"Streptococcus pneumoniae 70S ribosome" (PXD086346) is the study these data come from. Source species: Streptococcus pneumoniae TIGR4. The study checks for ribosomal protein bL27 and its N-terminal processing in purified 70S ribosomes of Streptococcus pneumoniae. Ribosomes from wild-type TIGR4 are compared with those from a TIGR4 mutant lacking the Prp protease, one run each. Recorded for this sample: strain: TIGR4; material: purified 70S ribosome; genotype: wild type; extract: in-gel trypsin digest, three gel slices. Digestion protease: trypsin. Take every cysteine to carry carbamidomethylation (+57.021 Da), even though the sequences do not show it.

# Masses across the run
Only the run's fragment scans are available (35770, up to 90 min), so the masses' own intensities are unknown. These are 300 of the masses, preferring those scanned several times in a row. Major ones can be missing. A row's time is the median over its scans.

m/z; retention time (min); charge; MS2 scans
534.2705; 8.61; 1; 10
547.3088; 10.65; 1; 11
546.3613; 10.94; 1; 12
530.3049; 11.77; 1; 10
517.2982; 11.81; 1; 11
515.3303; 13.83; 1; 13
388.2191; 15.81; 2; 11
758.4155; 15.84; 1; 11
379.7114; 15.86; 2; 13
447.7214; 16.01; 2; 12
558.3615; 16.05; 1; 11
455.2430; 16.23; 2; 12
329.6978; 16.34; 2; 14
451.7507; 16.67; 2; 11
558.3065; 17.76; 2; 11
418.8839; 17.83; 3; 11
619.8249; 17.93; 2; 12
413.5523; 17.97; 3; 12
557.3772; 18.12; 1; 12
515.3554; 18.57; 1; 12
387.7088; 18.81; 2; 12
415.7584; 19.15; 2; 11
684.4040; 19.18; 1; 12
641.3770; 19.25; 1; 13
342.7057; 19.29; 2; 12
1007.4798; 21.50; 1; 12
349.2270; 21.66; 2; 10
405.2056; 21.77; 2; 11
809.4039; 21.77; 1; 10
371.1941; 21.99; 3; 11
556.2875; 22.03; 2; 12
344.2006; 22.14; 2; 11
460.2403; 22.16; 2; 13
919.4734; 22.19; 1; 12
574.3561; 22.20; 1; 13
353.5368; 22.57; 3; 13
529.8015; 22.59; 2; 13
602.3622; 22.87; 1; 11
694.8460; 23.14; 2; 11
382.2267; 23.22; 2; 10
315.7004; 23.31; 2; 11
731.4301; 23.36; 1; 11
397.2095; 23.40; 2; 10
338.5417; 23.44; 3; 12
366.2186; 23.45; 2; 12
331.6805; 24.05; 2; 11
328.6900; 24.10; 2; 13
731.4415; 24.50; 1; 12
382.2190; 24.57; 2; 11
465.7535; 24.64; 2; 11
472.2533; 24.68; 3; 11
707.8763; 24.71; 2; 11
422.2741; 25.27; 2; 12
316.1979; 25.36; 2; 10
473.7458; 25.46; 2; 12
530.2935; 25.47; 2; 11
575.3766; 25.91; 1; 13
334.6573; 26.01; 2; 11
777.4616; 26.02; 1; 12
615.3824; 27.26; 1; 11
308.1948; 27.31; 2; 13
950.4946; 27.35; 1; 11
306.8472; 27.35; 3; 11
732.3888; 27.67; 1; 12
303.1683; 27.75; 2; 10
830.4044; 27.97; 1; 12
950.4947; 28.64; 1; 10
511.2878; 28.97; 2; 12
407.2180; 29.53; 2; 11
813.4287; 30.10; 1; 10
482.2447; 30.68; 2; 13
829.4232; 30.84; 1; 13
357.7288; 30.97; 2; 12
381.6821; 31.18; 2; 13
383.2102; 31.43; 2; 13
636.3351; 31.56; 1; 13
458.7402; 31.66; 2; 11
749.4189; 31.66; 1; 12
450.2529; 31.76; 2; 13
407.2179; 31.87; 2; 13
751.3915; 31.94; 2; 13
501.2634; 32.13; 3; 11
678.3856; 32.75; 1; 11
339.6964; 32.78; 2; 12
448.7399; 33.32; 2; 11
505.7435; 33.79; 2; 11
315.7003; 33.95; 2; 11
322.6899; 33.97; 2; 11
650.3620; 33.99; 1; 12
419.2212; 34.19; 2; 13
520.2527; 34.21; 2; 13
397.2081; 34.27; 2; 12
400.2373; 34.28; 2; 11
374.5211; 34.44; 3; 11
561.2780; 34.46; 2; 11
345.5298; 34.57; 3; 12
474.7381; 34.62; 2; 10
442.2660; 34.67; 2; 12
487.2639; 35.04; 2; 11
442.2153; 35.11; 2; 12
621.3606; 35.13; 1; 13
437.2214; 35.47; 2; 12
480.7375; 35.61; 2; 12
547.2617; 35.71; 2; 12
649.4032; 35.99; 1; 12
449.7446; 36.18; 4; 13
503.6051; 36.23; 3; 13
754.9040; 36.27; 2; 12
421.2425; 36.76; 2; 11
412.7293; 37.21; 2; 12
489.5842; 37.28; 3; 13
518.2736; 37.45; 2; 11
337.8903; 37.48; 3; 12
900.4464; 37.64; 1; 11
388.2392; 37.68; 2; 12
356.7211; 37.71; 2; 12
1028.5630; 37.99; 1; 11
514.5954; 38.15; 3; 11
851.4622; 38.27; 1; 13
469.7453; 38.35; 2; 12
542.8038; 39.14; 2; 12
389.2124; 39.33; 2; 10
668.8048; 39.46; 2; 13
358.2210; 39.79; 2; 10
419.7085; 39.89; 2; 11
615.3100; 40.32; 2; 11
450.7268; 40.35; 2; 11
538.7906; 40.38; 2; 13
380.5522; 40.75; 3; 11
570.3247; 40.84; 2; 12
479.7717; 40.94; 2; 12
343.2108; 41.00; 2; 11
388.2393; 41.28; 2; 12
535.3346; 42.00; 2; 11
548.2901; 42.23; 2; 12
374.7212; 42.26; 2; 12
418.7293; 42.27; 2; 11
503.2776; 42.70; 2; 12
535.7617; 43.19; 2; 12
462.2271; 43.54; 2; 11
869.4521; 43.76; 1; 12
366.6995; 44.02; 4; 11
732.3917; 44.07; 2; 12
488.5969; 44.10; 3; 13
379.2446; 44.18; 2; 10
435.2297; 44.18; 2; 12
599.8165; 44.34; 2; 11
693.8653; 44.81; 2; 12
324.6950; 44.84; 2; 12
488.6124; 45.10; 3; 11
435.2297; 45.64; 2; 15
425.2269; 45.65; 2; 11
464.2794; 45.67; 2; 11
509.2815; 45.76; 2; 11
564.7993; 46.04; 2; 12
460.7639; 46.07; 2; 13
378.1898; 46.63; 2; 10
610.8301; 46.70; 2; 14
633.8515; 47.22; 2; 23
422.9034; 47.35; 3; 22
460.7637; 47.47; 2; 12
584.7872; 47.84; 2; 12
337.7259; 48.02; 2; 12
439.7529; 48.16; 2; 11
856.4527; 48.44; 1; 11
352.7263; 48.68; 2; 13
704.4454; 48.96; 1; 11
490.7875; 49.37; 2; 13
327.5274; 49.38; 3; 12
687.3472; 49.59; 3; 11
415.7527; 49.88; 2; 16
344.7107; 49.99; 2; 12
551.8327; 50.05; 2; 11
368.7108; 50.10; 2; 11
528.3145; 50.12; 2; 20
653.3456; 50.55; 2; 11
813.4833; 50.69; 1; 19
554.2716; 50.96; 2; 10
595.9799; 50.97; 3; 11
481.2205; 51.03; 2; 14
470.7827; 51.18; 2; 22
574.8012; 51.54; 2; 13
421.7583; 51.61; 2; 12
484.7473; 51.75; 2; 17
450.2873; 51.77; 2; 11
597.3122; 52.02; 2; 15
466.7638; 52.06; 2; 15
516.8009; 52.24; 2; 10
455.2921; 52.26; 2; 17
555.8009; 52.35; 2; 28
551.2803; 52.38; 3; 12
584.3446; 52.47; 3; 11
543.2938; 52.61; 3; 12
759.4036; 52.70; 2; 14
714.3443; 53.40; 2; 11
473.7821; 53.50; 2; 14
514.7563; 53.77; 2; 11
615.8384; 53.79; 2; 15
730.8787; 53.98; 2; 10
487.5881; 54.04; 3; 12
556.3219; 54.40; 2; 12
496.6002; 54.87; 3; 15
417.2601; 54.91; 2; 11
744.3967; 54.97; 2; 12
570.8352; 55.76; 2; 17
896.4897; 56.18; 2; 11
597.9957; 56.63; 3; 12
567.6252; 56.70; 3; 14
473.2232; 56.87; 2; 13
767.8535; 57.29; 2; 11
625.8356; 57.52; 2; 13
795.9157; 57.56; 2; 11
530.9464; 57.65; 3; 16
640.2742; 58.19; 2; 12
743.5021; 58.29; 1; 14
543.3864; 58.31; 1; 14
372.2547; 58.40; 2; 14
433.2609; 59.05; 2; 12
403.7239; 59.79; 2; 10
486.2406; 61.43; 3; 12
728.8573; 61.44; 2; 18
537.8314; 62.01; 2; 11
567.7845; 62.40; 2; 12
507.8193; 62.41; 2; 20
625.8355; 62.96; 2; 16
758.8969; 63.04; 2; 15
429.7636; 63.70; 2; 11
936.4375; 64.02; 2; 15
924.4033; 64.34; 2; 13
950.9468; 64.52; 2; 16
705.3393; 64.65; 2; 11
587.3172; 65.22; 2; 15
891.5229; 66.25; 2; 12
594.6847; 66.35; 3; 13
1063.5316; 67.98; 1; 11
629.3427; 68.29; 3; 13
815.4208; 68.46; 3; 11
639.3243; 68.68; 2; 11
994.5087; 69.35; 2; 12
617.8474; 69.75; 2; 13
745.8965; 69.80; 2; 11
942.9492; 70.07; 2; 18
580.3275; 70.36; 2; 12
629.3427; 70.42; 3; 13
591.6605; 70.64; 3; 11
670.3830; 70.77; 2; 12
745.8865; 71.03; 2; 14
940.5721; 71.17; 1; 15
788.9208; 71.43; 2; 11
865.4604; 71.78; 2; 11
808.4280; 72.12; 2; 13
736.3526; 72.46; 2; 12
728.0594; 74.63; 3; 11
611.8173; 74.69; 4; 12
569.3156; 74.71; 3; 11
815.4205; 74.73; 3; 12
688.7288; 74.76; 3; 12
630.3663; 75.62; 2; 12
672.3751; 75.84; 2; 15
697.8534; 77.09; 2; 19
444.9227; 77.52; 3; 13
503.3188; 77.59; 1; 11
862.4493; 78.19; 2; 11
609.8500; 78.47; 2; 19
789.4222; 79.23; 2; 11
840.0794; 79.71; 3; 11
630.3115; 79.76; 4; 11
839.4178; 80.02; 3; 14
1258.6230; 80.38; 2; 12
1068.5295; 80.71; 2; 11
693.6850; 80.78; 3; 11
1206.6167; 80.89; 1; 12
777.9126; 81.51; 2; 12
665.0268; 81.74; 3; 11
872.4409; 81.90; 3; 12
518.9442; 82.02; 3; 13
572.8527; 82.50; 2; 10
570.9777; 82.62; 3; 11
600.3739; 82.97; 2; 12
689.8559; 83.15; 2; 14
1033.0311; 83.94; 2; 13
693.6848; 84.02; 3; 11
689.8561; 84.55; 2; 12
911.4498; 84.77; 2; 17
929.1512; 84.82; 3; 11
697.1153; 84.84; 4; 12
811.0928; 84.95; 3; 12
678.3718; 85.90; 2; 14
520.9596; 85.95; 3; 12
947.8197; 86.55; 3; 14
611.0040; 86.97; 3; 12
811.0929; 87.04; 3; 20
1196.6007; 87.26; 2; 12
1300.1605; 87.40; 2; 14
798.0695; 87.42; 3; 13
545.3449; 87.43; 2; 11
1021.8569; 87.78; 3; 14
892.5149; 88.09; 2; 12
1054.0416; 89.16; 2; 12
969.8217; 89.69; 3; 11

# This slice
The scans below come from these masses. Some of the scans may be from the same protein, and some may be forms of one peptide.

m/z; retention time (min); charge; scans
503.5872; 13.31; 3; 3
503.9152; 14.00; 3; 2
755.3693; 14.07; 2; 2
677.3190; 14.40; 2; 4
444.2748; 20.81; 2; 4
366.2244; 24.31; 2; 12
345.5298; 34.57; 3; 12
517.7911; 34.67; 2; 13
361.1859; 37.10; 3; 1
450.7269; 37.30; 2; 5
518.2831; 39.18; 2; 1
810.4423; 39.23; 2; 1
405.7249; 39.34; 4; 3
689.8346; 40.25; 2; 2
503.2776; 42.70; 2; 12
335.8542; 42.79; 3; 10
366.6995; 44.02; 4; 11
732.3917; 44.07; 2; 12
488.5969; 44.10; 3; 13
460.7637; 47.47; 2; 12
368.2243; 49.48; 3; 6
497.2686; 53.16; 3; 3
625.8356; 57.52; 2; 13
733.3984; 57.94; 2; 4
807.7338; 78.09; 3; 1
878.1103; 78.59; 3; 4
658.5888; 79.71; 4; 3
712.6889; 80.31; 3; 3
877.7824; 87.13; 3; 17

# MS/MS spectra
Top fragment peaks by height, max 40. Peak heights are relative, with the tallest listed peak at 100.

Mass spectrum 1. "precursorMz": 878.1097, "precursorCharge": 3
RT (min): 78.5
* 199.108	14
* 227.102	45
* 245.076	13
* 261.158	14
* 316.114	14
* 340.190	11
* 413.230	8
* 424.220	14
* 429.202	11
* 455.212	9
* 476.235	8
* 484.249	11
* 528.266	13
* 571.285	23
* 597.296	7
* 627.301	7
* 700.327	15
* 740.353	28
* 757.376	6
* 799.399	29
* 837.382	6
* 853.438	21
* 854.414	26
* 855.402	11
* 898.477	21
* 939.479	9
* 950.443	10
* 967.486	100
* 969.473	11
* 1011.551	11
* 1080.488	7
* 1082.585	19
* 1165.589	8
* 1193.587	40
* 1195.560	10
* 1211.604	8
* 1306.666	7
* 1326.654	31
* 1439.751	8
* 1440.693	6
Sequences that fit:
  LPERDEINPEIN[+0.9840]EALVVEFYNK	0.95
Fragment assignments: [(199.108, "int(PE-CO)"), (227.102, "int(PE)"), (245.076, "int(DE)"), (261.158, "y2"), (316.114, "int(N[+0.9840]EA)"), (340.190, "b3"), (424.220, "y3"), (429.202, "int(IN[+0.9840]EA)"), (455.212, "int(PEIN[+0.9840])"), (484.249, "b8²⁺"), (571.285, "y4"), (597.296, "b10²⁺"), (700.327, "y5"), (740.353, "b6"), (799.399, "y6"), (853.438, "b7"), (898.477, "y7"), (950.443, "b8-NH3"), (967.486, "b8"), (1011.551, "y8"), (1082.585, "y9"), (1165.589, "a10"), (1193.587, "b10"), (1211.604, "y20²⁺"), (1306.666, "b11"), (1326.654, "y11"), (1439.751, "y12")]

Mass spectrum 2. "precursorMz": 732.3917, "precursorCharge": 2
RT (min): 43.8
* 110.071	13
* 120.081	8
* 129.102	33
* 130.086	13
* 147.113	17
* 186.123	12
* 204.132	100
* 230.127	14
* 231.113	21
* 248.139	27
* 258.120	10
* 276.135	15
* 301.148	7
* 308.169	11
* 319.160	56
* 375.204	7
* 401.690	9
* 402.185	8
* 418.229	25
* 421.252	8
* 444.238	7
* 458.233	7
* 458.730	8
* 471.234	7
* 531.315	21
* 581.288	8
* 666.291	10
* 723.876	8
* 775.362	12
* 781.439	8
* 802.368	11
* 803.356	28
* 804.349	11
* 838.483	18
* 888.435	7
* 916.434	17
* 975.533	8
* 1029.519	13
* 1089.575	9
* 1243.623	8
Sequences that fit:
  QFVNHGHILVDGK	0.99
Fragment assignments: [(110.071, "H immonium"), (120.081, "F immonium"), (129.102, "y1-H2O"), (130.086, "y1-NH3"), (147.113, "y1"), (186.123, "y2-H2O"), (204.132, "y2"), (248.139, "a2"), (258.120, "b2-H2O"), (276.135, "b2"), (301.148, "y3-H2O"), (308.169, "int(GHI)"), (319.160, "y3"), (375.204, "b3"), (401.690, "b7-H2O²⁺"), (402.185, "b7-NH3²⁺"), (418.229, "y4"), (421.252, "int(GHIL)"), (458.233, "b8-H2O²⁺"), (458.730, "b8-NH3²⁺"), (471.234, "b4-H2O"), (531.315, "y5"), (666.291, "b6-NH3"), (723.876, "prec-NH3²⁺"), (802.368, "b7-H2O"), (803.356, "b7-NH3"), (838.483, "y8"), (916.434, "b8-NH3"), (975.533, "y9"), (1029.519, "b9-NH3"), (1089.575, "y10"), (1243.623, "b11-NH3")]

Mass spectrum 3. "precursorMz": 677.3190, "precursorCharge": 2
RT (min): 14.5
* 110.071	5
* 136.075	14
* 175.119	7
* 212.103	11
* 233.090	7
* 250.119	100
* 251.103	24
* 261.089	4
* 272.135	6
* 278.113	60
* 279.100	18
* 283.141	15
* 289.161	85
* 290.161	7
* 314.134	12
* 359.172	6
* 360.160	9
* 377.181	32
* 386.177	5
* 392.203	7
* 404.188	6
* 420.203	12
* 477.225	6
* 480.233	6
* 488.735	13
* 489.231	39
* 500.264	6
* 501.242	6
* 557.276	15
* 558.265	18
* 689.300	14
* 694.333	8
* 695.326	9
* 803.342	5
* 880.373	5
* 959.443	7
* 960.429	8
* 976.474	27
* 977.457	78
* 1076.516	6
Sequences that fit:
  NYVPGQHGPN[+0.9840]NR	0.99
Fragment assignments: [(110.071, "H immonium"), (136.075, "Y immonium"), (175.119, "y1"), (250.119, "a2"), (261.089, "b2-NH3"), (272.135, "y2-NH3"), (278.113, "b2"), (283.141, "int(PGQ)"), (289.161, "y2"), (359.172, "b3-H2O"), (360.160, "b3-NH3"), (377.181, "b3"), (386.177, "y3-H2O"), (404.188, "y3"), (489.231, "y9²⁺"), (501.242, "y4"), (558.265, "y5"), (695.326, "y6"), (960.429, "y9-NH3"), (977.457, "y9"), (1076.516, "y10")]

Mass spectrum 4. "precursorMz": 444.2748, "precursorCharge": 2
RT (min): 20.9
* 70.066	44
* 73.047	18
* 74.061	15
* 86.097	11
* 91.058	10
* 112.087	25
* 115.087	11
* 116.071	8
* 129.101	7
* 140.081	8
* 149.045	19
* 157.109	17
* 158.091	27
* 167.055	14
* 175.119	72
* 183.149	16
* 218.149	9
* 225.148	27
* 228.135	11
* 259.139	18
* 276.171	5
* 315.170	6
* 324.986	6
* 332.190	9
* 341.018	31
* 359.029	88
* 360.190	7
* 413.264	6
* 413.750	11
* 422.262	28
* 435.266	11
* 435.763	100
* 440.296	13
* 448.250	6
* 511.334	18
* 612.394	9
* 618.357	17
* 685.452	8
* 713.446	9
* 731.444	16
Sequences that fit:
  RLGLATTR	0.99
Fragment assignments: [(74.061, "T immonium"), (86.097, "L/I immonium"), (112.087, "R-NH3 immonium"), (157.109, "y1-H2O"), (158.091, "y1-NH3"), (175.119, "y1"), (259.139, "y2-NH3"), (276.171, "y2"), (360.190, "y3-NH3"), (435.266, "prec-H2O²⁺"), (435.763, "prec-NH3²⁺"), (440.296, "b4"), (448.250, "y4"), (511.334, "b5"), (612.394, "b6"), (618.357, "y6"), (731.444, "y7")]

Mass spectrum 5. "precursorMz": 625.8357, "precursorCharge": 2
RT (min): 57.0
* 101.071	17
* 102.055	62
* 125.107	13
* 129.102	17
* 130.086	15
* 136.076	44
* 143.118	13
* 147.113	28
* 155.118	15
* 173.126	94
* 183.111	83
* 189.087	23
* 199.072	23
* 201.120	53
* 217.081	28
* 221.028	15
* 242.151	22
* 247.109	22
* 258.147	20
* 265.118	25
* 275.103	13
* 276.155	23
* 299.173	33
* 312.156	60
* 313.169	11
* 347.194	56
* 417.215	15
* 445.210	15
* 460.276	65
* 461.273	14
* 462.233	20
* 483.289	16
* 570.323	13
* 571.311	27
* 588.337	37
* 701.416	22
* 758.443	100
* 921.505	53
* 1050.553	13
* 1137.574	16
Sequences that fit:
  LSEYGLQLAEK	0.99
Fragment assignments: [(101.071, "Q immonium"), (102.055, "E immonium"), (129.102, "y1-H2O"), (130.086, "y1-NH3"), (136.076, "Y immonium"), (147.113, "y1"), (173.126, "a2"), (183.111, "b2-H2O"), (189.087, "int(SE-CO)"), (199.072, "int(SE-H2O)"), (201.120, "b2"), (217.081, "int(SE)"), (242.151, "int(LQ)"), (258.147, "y2-H2O"), (276.155, "y2"), (299.173, "int(GLQ)"), (312.156, "b3-H2O"), (347.194, "y3"), (460.276, "y4"), (462.233, "int(YGLQ)"), (570.323, "y5-H2O"), (571.311, "y5-NH3"), (588.337, "y5"), (701.416, "y6"), (758.443, "y7"), (921.505, "y8"), (1050.553, "y9"), (1137.574, "y10")]

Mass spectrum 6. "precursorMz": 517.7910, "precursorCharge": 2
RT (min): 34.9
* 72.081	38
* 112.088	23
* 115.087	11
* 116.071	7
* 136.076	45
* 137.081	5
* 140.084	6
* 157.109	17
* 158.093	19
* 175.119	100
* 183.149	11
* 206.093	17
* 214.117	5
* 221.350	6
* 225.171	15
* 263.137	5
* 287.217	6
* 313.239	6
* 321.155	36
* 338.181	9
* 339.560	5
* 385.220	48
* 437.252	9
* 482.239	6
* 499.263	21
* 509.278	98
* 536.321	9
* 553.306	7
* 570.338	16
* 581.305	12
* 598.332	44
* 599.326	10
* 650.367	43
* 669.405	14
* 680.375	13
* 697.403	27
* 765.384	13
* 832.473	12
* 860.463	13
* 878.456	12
Sequences that fit:
  RLDNVVYR	0.99
Fragment assignments: [(72.081, "V immonium"), (112.088, "R-NH3 immonium"), (136.076, "Y immonium"), (157.109, "y1-H2O"), (158.093, "y1-NH3"), (175.119, "y1"), (214.117, "int(NV)"), (263.137, "int(VY)"), (321.155, "y2-NH3"), (338.181, "y2"), (385.220, "b3"), (437.252, "y3"), (482.239, "b4-NH3"), (499.263, "b4"), (509.278, "prec-NH3²⁺"), (536.321, "y4"), (570.338, "a5"), (581.305, "b5-NH3"), (598.332, "b5"), (650.367, "y5"), (669.405, "a6"), (680.375, "b6-NH3"), (697.403, "b6"), (765.384, "y6"), (832.473, "a7"), (860.463, "b7")]

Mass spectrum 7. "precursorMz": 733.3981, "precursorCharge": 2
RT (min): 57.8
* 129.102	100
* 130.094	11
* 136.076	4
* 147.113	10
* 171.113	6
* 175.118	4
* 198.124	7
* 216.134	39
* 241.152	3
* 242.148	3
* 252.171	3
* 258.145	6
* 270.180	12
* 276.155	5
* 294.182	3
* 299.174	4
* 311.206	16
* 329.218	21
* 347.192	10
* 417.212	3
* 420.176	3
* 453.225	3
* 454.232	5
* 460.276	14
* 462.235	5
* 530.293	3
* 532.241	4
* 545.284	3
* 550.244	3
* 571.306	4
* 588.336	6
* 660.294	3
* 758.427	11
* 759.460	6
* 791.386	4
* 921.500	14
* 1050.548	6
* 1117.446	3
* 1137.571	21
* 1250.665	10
Compared with scan 5, the neutral mass is about 215.12 Da heavier. Recurring here: that scan's y2, y3, y4, y5, y7, y8, y9 and y10.
Sequences that fit:
  SKLSEYGLQLAEK	0.99
Fragment assignments: [(129.102, "y1-H2O"), (136.076, "Y immonium"), (147.113, "y1"), (171.113, "int(GL)"), (198.124, "b2-H2O"), (216.134, "b2"), (242.148, "int(LQ)"), (258.145, "y2-H2O"), (276.155, "y2"), (311.206, "b3-H2O"), (329.218, "b3"), (347.192, "y3"), (460.276, "y4"), (462.235, "int(YGLQ)"), (545.284, "b5"), (571.306, "y5-NH3"), (588.336, "y5"), (758.427, "y7"), (921.500, "y8"), (1050.548, "y9"), (1137.571, "y10"), (1250.665, "y11")]

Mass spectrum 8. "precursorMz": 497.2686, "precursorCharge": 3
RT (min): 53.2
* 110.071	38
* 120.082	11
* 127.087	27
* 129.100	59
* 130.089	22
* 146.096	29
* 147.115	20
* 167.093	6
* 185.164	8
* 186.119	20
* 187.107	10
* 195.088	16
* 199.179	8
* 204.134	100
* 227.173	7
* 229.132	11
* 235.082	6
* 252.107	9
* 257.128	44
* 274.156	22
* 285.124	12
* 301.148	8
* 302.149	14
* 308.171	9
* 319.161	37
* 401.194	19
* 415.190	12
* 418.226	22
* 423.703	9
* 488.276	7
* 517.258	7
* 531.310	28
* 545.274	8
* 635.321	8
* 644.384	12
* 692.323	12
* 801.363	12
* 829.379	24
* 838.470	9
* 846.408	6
Compared with scan 2, the neutral mass is about 26.02 Da heavier. Shared peaks include scan 2's y1, y2, y3, y4, y5 and y8. Shifted by that mass: that scan's b2 to 302.149.
Sequences that fit:
  [+26.0157]-QFVNHGHILVDGK	0.80
Fragment assignments: [(110.071, "H immonium"), (120.082, "F immonium"), (127.087, "a1"), (147.115, "y1"), (167.093, "int(HG-CO)"), (187.107, "y2-NH3"), (195.088, "int(HG)"), (199.179, "int(IL-CO)"), (204.134, "y2"), (227.173, "int(IL)"), (252.107, "int(NH)"), (274.156, "a2"), (285.124, "b2-NH3"), (301.148, "y3-H2O"), (302.149, "b2"), (308.171, "int(GHI)"), (319.161, "y3"), (415.190, "b7-NH3²⁺"), (418.226, "y4"), (423.703, "b7²⁺"), (488.276, "y9²⁺"), (531.310, "y5"), (635.321, "b11-NH3²⁺"), (692.323, "b6-NH3"), (829.379, "b7-NH3"), (838.470, "y8"), (846.408, "b7")]

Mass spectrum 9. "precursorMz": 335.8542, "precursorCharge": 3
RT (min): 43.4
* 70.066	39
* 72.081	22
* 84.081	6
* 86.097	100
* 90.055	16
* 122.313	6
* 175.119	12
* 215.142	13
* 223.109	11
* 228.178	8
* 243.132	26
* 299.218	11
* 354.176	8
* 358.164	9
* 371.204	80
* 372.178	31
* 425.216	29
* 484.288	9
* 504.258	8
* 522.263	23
Sequences that fit:
  RVDIPSYR	0.99
Fragment assignments: [(70.066, "P immonium"), (72.081, "V immonium"), (86.097, "L/I immonium"), (175.119, "y1"), (354.176, "b3-NH3"), (371.204, "b3"), (425.216, "y3"), (484.288, "b4"), (504.258, "y4-H2O"), (522.263, "y4")]

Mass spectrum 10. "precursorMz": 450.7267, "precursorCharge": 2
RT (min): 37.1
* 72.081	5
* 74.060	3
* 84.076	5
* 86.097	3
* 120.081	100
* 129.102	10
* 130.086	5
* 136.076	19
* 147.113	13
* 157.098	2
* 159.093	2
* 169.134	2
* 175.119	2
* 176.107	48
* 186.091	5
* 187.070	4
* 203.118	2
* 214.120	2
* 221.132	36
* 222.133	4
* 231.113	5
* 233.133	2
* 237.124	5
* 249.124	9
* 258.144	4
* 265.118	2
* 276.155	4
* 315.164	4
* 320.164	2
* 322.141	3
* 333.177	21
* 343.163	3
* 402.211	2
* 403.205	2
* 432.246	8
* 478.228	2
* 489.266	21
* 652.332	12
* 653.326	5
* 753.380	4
Sequences that fit:
  FTYGVGEK	0.99
Fragment assignments: [(72.081, "V immonium"), (74.060, "T immonium"), (120.081, "F immonium"), (129.102, "y1-H2O"), (130.086, "y1-NH3"), (136.076, "Y immonium"), (147.113, "y1"), (157.098, "int(GV)"), (187.070, "int(GE)"), (214.120, "int(GVG)"), (221.132, "a2"), (222.133, "a2 M+1"), (231.113, "b2-H2O"), (237.124, "int(TY-CO)"), (249.124, "b2"), (258.144, "y2-H2O"), (265.118, "int(TY)"), (276.155, "y2"), (315.164, "y3-H2O"), (322.141, "int(TYG)"), (333.177, "y3"), (343.163, "int(GVGE)"), (432.246, "y4"), (489.266, "y5"), (652.332, "y6"), (753.380, "y7")]

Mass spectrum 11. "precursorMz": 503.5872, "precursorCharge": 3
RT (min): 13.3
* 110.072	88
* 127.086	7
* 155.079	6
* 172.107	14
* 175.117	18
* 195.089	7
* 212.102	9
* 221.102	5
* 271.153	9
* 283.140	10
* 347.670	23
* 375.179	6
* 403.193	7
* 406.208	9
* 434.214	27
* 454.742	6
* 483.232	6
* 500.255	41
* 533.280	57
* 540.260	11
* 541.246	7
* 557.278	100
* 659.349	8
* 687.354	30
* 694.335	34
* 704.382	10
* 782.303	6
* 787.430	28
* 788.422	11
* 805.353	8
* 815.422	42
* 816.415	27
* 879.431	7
Sequences that fit:
  RNYVPGQHGPNNR	0.99
Fragment assignments: [(110.072, "H immonium"), (127.086, "int(PG-CO)"), (155.079, "int(PG)"), (175.117, "y1"), (195.089, "int(HG)"), (212.102, "int(PN)"), (271.153, "b2"), (283.140, "int(PGQ)"), (347.670, "y6²⁺"), (403.193, "y7-NH3²⁺"), (434.214, "b3"), (483.232, "y4-NH3"), (500.255, "y4"), (533.280, "b4"), (540.260, "y5-NH3"), (557.278, "y5"), (687.354, "b6"), (694.335, "y6"), (815.422, "b7")]

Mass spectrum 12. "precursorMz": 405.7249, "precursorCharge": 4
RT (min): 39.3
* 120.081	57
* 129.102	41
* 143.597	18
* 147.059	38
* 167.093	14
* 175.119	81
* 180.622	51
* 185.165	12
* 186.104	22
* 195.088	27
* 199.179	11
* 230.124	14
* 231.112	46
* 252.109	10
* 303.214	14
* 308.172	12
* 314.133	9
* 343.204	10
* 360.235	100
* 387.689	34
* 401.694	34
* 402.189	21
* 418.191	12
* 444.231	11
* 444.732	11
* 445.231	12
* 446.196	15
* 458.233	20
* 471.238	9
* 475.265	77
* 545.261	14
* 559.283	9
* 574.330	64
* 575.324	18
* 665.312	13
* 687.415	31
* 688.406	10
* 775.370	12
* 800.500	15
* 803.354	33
Compared with scan 2, the neutral mass is about 156.10 Da heavier. Moved by the same mass: scan 2's y1 to 303.214 (y2 here), y2 to 360.235 (y3 here), y3 to 475.265 (y4 here), y4 to 574.330 (y5 here), y5 to 687.415 (y6 here).
Sequences that fit:
  QFVNHGHILVDGKR	0.99
Fragment assignments: [(120.081, "F immonium"), (143.597, "y2-NH3²⁺"), (167.093, "int(HG-CO)"), (175.119, "y1"), (180.622, "y3²⁺"), (195.088, "int(HG)"), (252.109, "int(NH)"), (303.214, "y2"), (308.172, "int(GHI)"), (360.235, "y3"), (401.694, "b7-H2O²⁺"), (445.231, "int(HGHI)"), (458.233, "y4-NH3"), (471.238, "b4-H2O"), (475.265, "y4"), (574.330, "y5"), (665.312, "b6-H2O"), (687.415, "y6"), (800.500, "y7"), (803.354, "b7-NH3")]

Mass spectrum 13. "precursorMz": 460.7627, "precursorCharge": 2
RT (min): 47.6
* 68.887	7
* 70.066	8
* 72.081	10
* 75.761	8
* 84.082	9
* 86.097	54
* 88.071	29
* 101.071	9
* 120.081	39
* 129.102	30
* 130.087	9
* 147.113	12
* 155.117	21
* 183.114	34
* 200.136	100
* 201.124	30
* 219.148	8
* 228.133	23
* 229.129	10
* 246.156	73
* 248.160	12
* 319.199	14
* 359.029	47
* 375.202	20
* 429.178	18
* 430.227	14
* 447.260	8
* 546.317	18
Sequences that fit:
  NLFVQATK	0.99
Fragment assignments: [(72.081, "V immonium"), (84.082, "K-NH3 immonium"), (86.097, "L/I immonium"), (101.071, "Q immonium"), (120.081, "F immonium"), (129.102, "y1-H2O"), (130.087, "y1-NH3"), (147.113, "y1"), (200.136, "a2"), (228.133, "b2"), (248.160, "y2"), (319.199, "y3"), (375.202, "b3"), (430.227, "y4-NH3"), (447.260, "y4"), (546.317, "y5")]

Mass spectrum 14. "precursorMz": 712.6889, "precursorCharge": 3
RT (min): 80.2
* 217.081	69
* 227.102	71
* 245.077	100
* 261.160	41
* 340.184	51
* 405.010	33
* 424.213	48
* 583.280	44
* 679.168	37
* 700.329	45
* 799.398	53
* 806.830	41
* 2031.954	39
Sequences that fit:
  DEINPEINEALVVEFYNK	0.90
Fragment assignments: [(217.081, "a2"), (227.102, "int(PE)"), (245.077, "b2"), (340.184, "int(PEI)"), (700.329, "y5"), (799.398, "y6")]

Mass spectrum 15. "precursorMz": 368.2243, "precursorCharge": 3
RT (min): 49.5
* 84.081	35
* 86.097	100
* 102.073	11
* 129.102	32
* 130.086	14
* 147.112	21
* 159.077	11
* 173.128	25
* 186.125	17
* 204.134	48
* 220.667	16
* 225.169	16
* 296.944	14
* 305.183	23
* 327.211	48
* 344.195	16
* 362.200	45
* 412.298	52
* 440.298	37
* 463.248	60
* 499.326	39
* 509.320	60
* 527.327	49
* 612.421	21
Sequences that fit:
  RLGLSLTGTGK	0.99
Fragment assignments: [(84.081, "K-NH3 immonium"), (86.097, "L/I immonium"), (129.102, "y1-H2O"), (130.086, "y1-NH3"), (147.112, "y1"), (159.077, "int(TG)"), (204.134, "y2"), (305.183, "y3"), (327.211, "b3"), (344.195, "y4-H2O"), (362.200, "y4"), (412.298, "a4"), (440.298, "b4"), (463.248, "y5"), (509.320, "b5-H2O"), (527.327, "b5")]

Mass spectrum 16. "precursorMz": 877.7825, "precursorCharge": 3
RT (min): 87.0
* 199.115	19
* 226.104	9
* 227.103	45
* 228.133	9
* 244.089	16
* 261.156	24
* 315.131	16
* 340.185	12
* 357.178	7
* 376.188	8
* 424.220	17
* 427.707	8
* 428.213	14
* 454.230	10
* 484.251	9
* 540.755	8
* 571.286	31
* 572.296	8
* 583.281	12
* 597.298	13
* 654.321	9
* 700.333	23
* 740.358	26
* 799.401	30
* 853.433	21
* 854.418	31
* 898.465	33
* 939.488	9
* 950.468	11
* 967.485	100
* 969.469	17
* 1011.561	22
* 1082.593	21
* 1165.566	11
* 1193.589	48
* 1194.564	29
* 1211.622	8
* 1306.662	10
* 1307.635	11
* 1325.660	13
Relative to scan 1, the neutral mass is about 0.98 Da lighter. Shared peaks include that scan's y2, y3, y4, y5, y6, y7, y8 and y9. Shifted by that mass: scan 1's y11 to 1325.660.
Sequences that fit:
  LPERDEINPEINEALVVEFYNK	0.99
Fragment assignments: [(227.103, "int(PE)"), (228.133, "int(IN)"), (261.156, "y2"), (315.131, "int(NEA)"), (340.185, "b3"), (357.178, "int(EIN)"), (376.188, "int(VEF)"), (424.220, "y3"), (428.213, "int(INEA)"), (454.230, "int(EINP)"), (484.251, "b8²⁺"), (571.286, "y4"), (597.298, "b10²⁺"), (700.333, "y5"), (740.358, "b6"), (799.401, "y6"), (853.433, "b7"), (898.465, "y7"), (939.488, "a8"), (950.468, "b8-NH3"), (967.485, "b8"), (1011.561, "y8"), (1082.593, "y9"), (1193.589, "b10"), (1211.622, "y10"), (1306.662, "b11"), (1325.660, "y11")]

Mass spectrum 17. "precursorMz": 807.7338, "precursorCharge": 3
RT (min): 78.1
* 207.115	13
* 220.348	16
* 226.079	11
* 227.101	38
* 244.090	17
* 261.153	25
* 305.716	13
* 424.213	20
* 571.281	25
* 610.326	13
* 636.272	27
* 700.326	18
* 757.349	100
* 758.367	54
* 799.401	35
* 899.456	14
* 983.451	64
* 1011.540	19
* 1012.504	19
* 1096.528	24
Against scan 16, the neutral mass is about 210.15 Da lighter. Shared peaks include scan 16's y2, y3, y4, y5, y6 and y8. Shifted by that mass: that scan's b8 to 757.349 (b6 here), b10 to 983.451 (b8 here), b11 to 1096.528 (b9 here).
Sequences that fit:
  ERDEINPEINEALVVEFYNK	0.90
Fragment assignments: [(226.079, "int(NE-H2O)"), (227.101, "int(PE)"), (244.090, "int(NE)"), (261.153, "y2"), (424.213, "y3"), (571.281, "y4"), (700.326, "y5"), (757.349, "b6"), (799.401, "y6"), (983.451, "b8"), (1011.540, "y8"), (1096.528, "b9")]

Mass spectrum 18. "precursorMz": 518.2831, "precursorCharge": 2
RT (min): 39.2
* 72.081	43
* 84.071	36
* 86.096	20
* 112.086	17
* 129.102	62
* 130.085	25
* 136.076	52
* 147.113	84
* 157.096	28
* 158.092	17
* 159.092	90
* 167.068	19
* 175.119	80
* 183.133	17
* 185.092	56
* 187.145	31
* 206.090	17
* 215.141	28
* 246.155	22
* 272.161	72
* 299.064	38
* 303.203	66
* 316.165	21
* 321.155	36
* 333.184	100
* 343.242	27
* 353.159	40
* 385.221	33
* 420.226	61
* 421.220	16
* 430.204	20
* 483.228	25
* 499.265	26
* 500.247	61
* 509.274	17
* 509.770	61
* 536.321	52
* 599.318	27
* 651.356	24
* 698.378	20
Against scan 6, this peptide measures about 0.98 Da heavier. The peaks in common include scan 6's b3, y1 and y4. Shifted by that mass: scan 6's b4 to 500.247, b5 to 599.318, b6 to 698.378, y5 to 651.356.
Sequences that fit:
  RLDN[+0.9840]VVYR	0.99
Fragment assignments: [(72.081, "V immonium"), (86.096, "L/I immonium"), (112.086, "R-NH3 immonium"), (136.076, "Y immonium"), (158.092, "y1-NH3"), (175.119, "y1"), (321.155, "y2-NH3"), (385.221, "b3"), (420.226, "y3-NH3"), (483.228, "b4-NH3"), (500.247, "b4"), (509.274, "prec-H2O²⁺"), (509.770, "prec-NH3²⁺"), (536.321, "y4"), (599.318, "b5"), (651.356, "y5"), (698.378, "b6")]

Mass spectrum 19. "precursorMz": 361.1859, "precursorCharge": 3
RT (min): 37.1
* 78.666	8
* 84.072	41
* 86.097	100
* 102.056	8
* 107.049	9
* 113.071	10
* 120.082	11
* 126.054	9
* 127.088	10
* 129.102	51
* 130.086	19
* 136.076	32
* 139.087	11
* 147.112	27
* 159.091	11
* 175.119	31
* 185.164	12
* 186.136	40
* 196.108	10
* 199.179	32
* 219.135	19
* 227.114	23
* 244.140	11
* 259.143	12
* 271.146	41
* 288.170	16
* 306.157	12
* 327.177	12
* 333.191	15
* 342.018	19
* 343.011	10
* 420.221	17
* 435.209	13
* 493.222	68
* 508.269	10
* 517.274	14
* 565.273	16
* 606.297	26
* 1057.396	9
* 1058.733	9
Sequences that fit:
  SRYTGPSWK	0.99
Fragment assignments: [(129.102, "y1-H2O"), (130.086, "y1-NH3"), (136.076, "Y immonium"), (147.112, "y1"), (159.091, "W immonium"), (227.114, "b2-NH3"), (244.140, "b2"), (259.143, "y4²⁺"), (333.191, "y2"), (420.221, "y3"), (517.274, "y4"), (565.273, "b5")]

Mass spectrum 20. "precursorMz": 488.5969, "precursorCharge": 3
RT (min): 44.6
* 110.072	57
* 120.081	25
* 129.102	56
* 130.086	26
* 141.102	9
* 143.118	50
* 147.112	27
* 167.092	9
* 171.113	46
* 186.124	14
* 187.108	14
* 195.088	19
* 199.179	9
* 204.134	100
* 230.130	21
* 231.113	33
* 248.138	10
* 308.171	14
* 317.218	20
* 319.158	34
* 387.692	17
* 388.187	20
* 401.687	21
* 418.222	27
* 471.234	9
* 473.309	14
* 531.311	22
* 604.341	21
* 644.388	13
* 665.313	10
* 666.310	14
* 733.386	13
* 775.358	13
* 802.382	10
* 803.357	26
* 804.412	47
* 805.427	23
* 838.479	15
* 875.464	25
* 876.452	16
The same neutral mass as scan 2, at another charge. The peaks in common include that scan's y1, y2, y3, y4, y5 and y8.
Sequences that fit:
  QFVNHGHILVDGK	0.99
Fragment assignments: [(110.072, "H immonium"), (120.081, "F immonium"), (129.102, "y1-H2O"), (130.086, "y1-NH3"), (147.112, "y1"), (167.092, "int(HG-CO)"), (186.124, "y2-H2O"), (187.108, "y2-NH3"), (195.088, "int(HG)"), (204.134, "y2"), (248.138, "a2"), (308.171, "int(GHI)"), (319.158, "y3"), (401.687, "b7-H2O²⁺"), (418.222, "y4"), (471.234, "b4-H2O"), (531.311, "y5"), (644.388, "y6"), (665.313, "b6-H2O"), (666.310, "b6-NH3"), (802.382, "b7-H2O"), (803.357, "b7-NH3"), (838.479, "y8")]

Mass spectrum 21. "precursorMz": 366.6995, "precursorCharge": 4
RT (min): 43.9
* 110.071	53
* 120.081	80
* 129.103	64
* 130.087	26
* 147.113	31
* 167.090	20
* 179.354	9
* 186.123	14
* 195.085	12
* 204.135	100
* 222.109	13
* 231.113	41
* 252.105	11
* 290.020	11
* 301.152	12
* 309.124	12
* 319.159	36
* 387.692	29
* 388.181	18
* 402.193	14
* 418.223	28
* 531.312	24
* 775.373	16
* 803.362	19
The same neutral mass as scan 20, at another charge. The peaks in common include scan 20's y1, y2, y3, y4 and y5.
Sequences that fit:
  QFVNHGHILVDGK	0.90
Fragment assignments: [(110.071, "H immonium"), (120.081, "F immonium"), (129.103, "y1-H2O"), (130.087, "y1-NH3"), (147.113, "y1"), (186.123, "y2-H2O"), (195.085, "int(HG)"), (204.135, "y2"), (301.152, "y3-H2O"), (319.159, "y3"), (418.223, "y4"), (531.312, "y5"), (803.362, "b7-NH3")]

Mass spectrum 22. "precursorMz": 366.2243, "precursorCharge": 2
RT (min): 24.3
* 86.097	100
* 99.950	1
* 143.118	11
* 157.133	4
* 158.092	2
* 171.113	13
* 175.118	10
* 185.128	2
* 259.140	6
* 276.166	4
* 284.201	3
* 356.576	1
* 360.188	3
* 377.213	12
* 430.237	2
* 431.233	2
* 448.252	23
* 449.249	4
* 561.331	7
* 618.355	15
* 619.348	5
Against scan 4, this peptide measures about 156.10 Da lighter. The peaks in common include that scan's y1, y2, y4 and y6.
Sequences that fit:
  LGLATTR	0.99
Fragment assignments: [(86.097, "L/I immonium"), (143.118, "a2"), (157.133, "int(LA-CO)"), (158.092, "y1-NH3"), (171.113, "b2"), (175.118, "y1"), (185.128, "int(LA)"), (259.140, "y2-NH3"), (276.166, "y2"), (360.188, "y3-NH3"), (377.213, "y3"), (430.237, "y4-H2O"), (448.252, "y4"), (561.331, "y5"), (618.355, "y6")]

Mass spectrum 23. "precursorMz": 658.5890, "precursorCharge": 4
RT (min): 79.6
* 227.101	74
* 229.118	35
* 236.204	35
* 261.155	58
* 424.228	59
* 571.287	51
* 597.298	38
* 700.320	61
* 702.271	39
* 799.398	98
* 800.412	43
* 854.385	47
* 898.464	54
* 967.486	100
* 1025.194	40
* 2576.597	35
Same neutral mass as scan 16, in a different charge state, but 7 min earlier. The peaks in common include scan 16's b8, b10²⁺, y2, y4, y5, y6 and y7.
Sequences that fit:
  LPERDEINPEINEALVVEFYNK	0.90
Fragment assignments: [(227.101, "int(PE)"), (229.118, "int(VE)"), (261.155, "y2"), (571.287, "y4"), (597.298, "b10²⁺"), (700.320, "y5"), (799.398, "y6"), (898.464, "y7"), (967.486, "b8")]

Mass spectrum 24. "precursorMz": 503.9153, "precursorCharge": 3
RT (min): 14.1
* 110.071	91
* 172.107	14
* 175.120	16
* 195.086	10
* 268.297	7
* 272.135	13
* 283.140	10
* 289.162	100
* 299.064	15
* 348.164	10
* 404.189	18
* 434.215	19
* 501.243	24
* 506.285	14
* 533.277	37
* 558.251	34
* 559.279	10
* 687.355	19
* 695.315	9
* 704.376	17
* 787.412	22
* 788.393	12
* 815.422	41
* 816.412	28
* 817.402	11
Against scan 11, this peptide measures about 0.98 Da heavier. Shared peaks include that scan's b3, b4, b6, b7 and y1. Moved by the same mass, divided by the ion's charge: that scan's y4 to 501.243, y6 to 695.315, y6²⁺ to 348.164.
Sequences that fit:
  RNYVPGQHGPN[+0.9840]NR	0.98
Fragment assignments: [(110.071, "H immonium"), (175.120, "y1"), (195.086, "int(HG)"), (272.135, "y2-NH3"), (283.140, "int(PGQ)"), (289.162, "y2"), (348.164, "y6²⁺"), (404.189, "y3"), (434.215, "b3"), (501.243, "y4"), (533.277, "b4"), (687.355, "b6"), (695.315, "y6"), (815.422, "b7")]

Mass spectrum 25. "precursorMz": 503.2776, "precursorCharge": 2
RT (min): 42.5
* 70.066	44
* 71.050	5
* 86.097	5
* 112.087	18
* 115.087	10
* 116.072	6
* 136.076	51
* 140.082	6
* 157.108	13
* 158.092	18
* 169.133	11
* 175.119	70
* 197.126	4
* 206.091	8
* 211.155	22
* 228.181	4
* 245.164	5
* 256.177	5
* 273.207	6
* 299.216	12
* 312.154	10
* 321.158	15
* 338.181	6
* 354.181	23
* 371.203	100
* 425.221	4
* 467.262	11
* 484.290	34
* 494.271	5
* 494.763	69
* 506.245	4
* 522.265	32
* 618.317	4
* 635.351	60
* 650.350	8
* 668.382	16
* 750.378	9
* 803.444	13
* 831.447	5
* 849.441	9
The same neutral mass as scan 9, at another charge. The peaks in common include that scan's b3, b4, y1, y3 and y4.
Sequences that fit:
  RVDIPSYR	0.99
Fragment assignments: [(70.066, "P immonium"), (86.097, "L/I immonium"), (112.087, "R-NH3 immonium"), (136.076, "Y immonium"), (157.108, "y1-H2O"), (158.092, "y1-NH3"), (175.119, "y1"), (228.181, "a2"), (256.177, "b2"), (321.158, "y2-NH3"), (338.181, "y2"), (354.181, "b3-NH3"), (371.203, "b3"), (425.221, "y3"), (467.262, "b4-NH3"), (484.290, "b4"), (494.271, "prec-H2O²⁺"), (494.763, "prec-NH3²⁺"), (522.265, "y4"), (618.317, "y5-NH3"), (635.351, "y5"), (650.350, "b6-H2O"), (668.382, "b6"), (750.378, "y6"), (803.444, "a7"), (831.447, "b7"), (849.441, "y7")]

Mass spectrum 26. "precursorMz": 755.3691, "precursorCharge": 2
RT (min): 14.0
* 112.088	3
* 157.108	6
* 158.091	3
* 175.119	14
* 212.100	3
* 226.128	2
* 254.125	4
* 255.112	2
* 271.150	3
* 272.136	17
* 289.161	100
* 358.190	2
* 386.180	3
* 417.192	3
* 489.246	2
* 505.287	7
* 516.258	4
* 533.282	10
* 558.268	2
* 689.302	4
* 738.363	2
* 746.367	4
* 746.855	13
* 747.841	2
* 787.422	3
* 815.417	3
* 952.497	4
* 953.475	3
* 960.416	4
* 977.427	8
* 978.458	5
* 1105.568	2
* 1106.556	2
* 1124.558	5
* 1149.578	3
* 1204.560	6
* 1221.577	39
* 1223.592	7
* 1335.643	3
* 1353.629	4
Same neutral mass as scan 24, in a different charge state and at about the same time. Shared peaks include scan 24's b4, b7, y1 and y2.
Sequences that fit:
  RNYVPGQHGPN[+0.9840]NR	0.99
Fragment assignments: [(112.088, "R-NH3 immonium"), (157.108, "y1-H2O"), (158.091, "y1-NH3"), (175.119, "y1"), (254.125, "b2-NH3"), (271.150, "b2"), (272.136, "y2-NH3"), (289.161, "y2"), (386.180, "y3-H2O"), (417.192, "b3-NH3"), (505.287, "a4"), (516.258, "b4-NH3"), (533.282, "b4"), (558.268, "y5"), (746.367, "prec-H2O²⁺"), (746.855, "prec-NH3²⁺"), (787.422, "a7"), (815.417, "b7"), (960.416, "y9-NH3"), (1106.556, "b10"), (1204.560, "b11-NH3"), (1221.577, "b11"), (1353.629, "y12")]

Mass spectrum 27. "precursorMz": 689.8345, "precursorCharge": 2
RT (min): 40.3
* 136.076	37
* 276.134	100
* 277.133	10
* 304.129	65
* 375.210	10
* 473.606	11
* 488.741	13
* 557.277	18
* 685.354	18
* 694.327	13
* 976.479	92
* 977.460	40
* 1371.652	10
Sequences that fit:
  [+26.0157]-NYVPGQHGPNNR	0.35
Fragment assignments: [(136.076, "Y immonium"), (276.134, "a2"), (304.129, "b2"), (375.210, "a3"), (488.741, "b9²⁺"), (557.277, "b5"), (694.327, "y6"), (976.479, "b9")]

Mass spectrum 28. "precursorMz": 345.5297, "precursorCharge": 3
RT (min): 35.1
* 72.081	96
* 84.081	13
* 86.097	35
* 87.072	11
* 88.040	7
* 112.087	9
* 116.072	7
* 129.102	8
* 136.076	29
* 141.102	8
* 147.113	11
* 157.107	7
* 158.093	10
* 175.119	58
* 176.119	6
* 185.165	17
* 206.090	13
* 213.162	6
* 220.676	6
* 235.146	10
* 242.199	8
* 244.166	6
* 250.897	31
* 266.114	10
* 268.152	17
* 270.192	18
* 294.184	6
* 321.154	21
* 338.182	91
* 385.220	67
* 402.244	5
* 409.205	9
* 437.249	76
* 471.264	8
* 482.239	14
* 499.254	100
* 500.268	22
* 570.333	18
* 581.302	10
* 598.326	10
The same neutral mass as scan 6, in a different charge state and at about the same time. Recurring here: scan 6's b3, b5, y1, y2 and y3.
Sequences that fit:
  RLDNVVYR	0.99
Fragment assignments: [(72.081, "V immonium"), (86.097, "L/I immonium"), (88.040, "D immonium"), (112.087, "R-NH3 immonium"), (136.076, "Y immonium"), (157.107, "y1-H2O"), (158.093, "y1-NH3"), (175.119, "y1"), (242.199, "a2"), (270.192, "b2"), (321.154, "y2-NH3"), (338.182, "y2"), (385.220, "b3"), (437.249, "y3"), (482.239, "b4-NH3"), (570.333, "a5"), (581.302, "b5-NH3"), (598.326, "b5")]

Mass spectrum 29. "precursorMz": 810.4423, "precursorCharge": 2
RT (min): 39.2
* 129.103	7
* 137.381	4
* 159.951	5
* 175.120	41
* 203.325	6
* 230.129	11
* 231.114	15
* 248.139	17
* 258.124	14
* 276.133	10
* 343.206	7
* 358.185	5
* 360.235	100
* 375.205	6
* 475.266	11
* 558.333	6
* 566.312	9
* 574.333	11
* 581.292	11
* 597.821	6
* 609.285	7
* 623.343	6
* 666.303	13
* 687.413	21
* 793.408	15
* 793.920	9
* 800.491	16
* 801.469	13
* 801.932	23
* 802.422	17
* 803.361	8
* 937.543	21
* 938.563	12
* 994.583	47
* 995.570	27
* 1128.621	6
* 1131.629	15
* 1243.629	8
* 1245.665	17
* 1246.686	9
Same neutral mass as scan 12, at another charge and at about the same time. Recurring here: scan 12's y1, y3, y4, y5, y6 and y7.
Sequences that fit:
  QFVNHGHILVDGKR	0.99
Fragment assignments: [(175.120, "y1"), (248.139, "a2"), (258.124, "b2-H2O"), (276.133, "b2"), (343.206, "y3-NH3"), (360.235, "y3"), (375.205, "b3"), (475.266, "y4"), (566.312, "y10²⁺"), (574.333, "y5"), (609.285, "b5-NH3"), (623.343, "y11²⁺"), (666.303, "b6-NH3"), (687.413, "y6"), (800.491, "y7"), (801.932, "prec-NH3²⁺"), (803.361, "b7-NH3"), (937.543, "y8"), (994.583, "y9"), (1131.629, "y10"), (1243.629, "b11-NH3"), (1245.665, "y11")]

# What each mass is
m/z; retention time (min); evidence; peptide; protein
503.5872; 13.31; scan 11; RNYVPGQHGPNNR; rpsD
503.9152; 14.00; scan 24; RNYVPGQHGPN[+0.9840]NR; rpsD
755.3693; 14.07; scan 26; RNYVPGQHGPN[+0.9840]NR; rpsD
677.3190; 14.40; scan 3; NYVPGQHGPN[+0.9840]NR; rpsD
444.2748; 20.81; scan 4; RLGLATTR; rpsD
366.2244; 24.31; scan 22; LGLATTR; rpsD
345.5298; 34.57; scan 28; RLDNVVYR; rpsD
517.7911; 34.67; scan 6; RLDNVVYR; rpsD
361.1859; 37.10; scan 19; SRYTGPSWK; rpsD
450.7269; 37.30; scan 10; FTYGVGEK; rpsD
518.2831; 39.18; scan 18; RLDN[+0.9840]VVYR; rpsD
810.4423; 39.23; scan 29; QFVNHGHILVDGKR; rpsD
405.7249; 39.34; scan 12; QFVNHGHILVDGKR; rpsD
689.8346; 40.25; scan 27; [+26.0157]-NYVPGQHGPNNR (only a guess); rpsD, if the peptide is right
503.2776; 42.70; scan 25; RVDIPSYR; rpsD
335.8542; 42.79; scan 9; RVDIPSYR; rpsD
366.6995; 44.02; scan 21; QFVNHGHILVDGK; rpsD
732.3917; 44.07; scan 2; QFVNHGHILVDGK; rpsD
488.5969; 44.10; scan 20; QFVNHGHILVDGK; rpsD
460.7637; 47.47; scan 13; NLFVQATK; rpsD
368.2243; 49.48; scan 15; RLGLSLTGTGK; rpsD
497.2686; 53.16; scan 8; [+26.0157]-QFVNHGHILVDGK (uncertain); rpsD, if the peptide is right
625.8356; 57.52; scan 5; LSEYGLQLAEK; rpsD
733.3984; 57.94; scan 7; SKLSEYGLQLAEK; rpsD
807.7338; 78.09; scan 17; ERDEINPEINEALVVEFYNK; rpsD
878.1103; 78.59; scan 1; LPERDEINPEIN[+0.9840]EALVVEFYNK; rpsD
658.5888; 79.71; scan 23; LPERDEINPEINEALVVEFYNK; rpsD
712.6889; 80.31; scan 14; DEINPEINEALVVEFYNK; rpsD
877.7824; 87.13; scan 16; LPERDEINPEINEALVVEFYNK; rpsD

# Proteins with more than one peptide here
- Scans 1, 2, 3, 4, 5, 6, 7, 9, 10, 11, 12, 13, 14, 15, 16, 17, 18, 19, 20, 21, 22, 23, 24, 25, 26, 28 and 29: 17 peptides of Small ribosomal subunit protein uS4 (rpsD, P66565). These scans cover residues 2-10, 14-24, 29-54, 59-66, 70-77, 94-108, 113-133 and 180-201 of its 203 residues. Scans 8 and 27 may belong here too.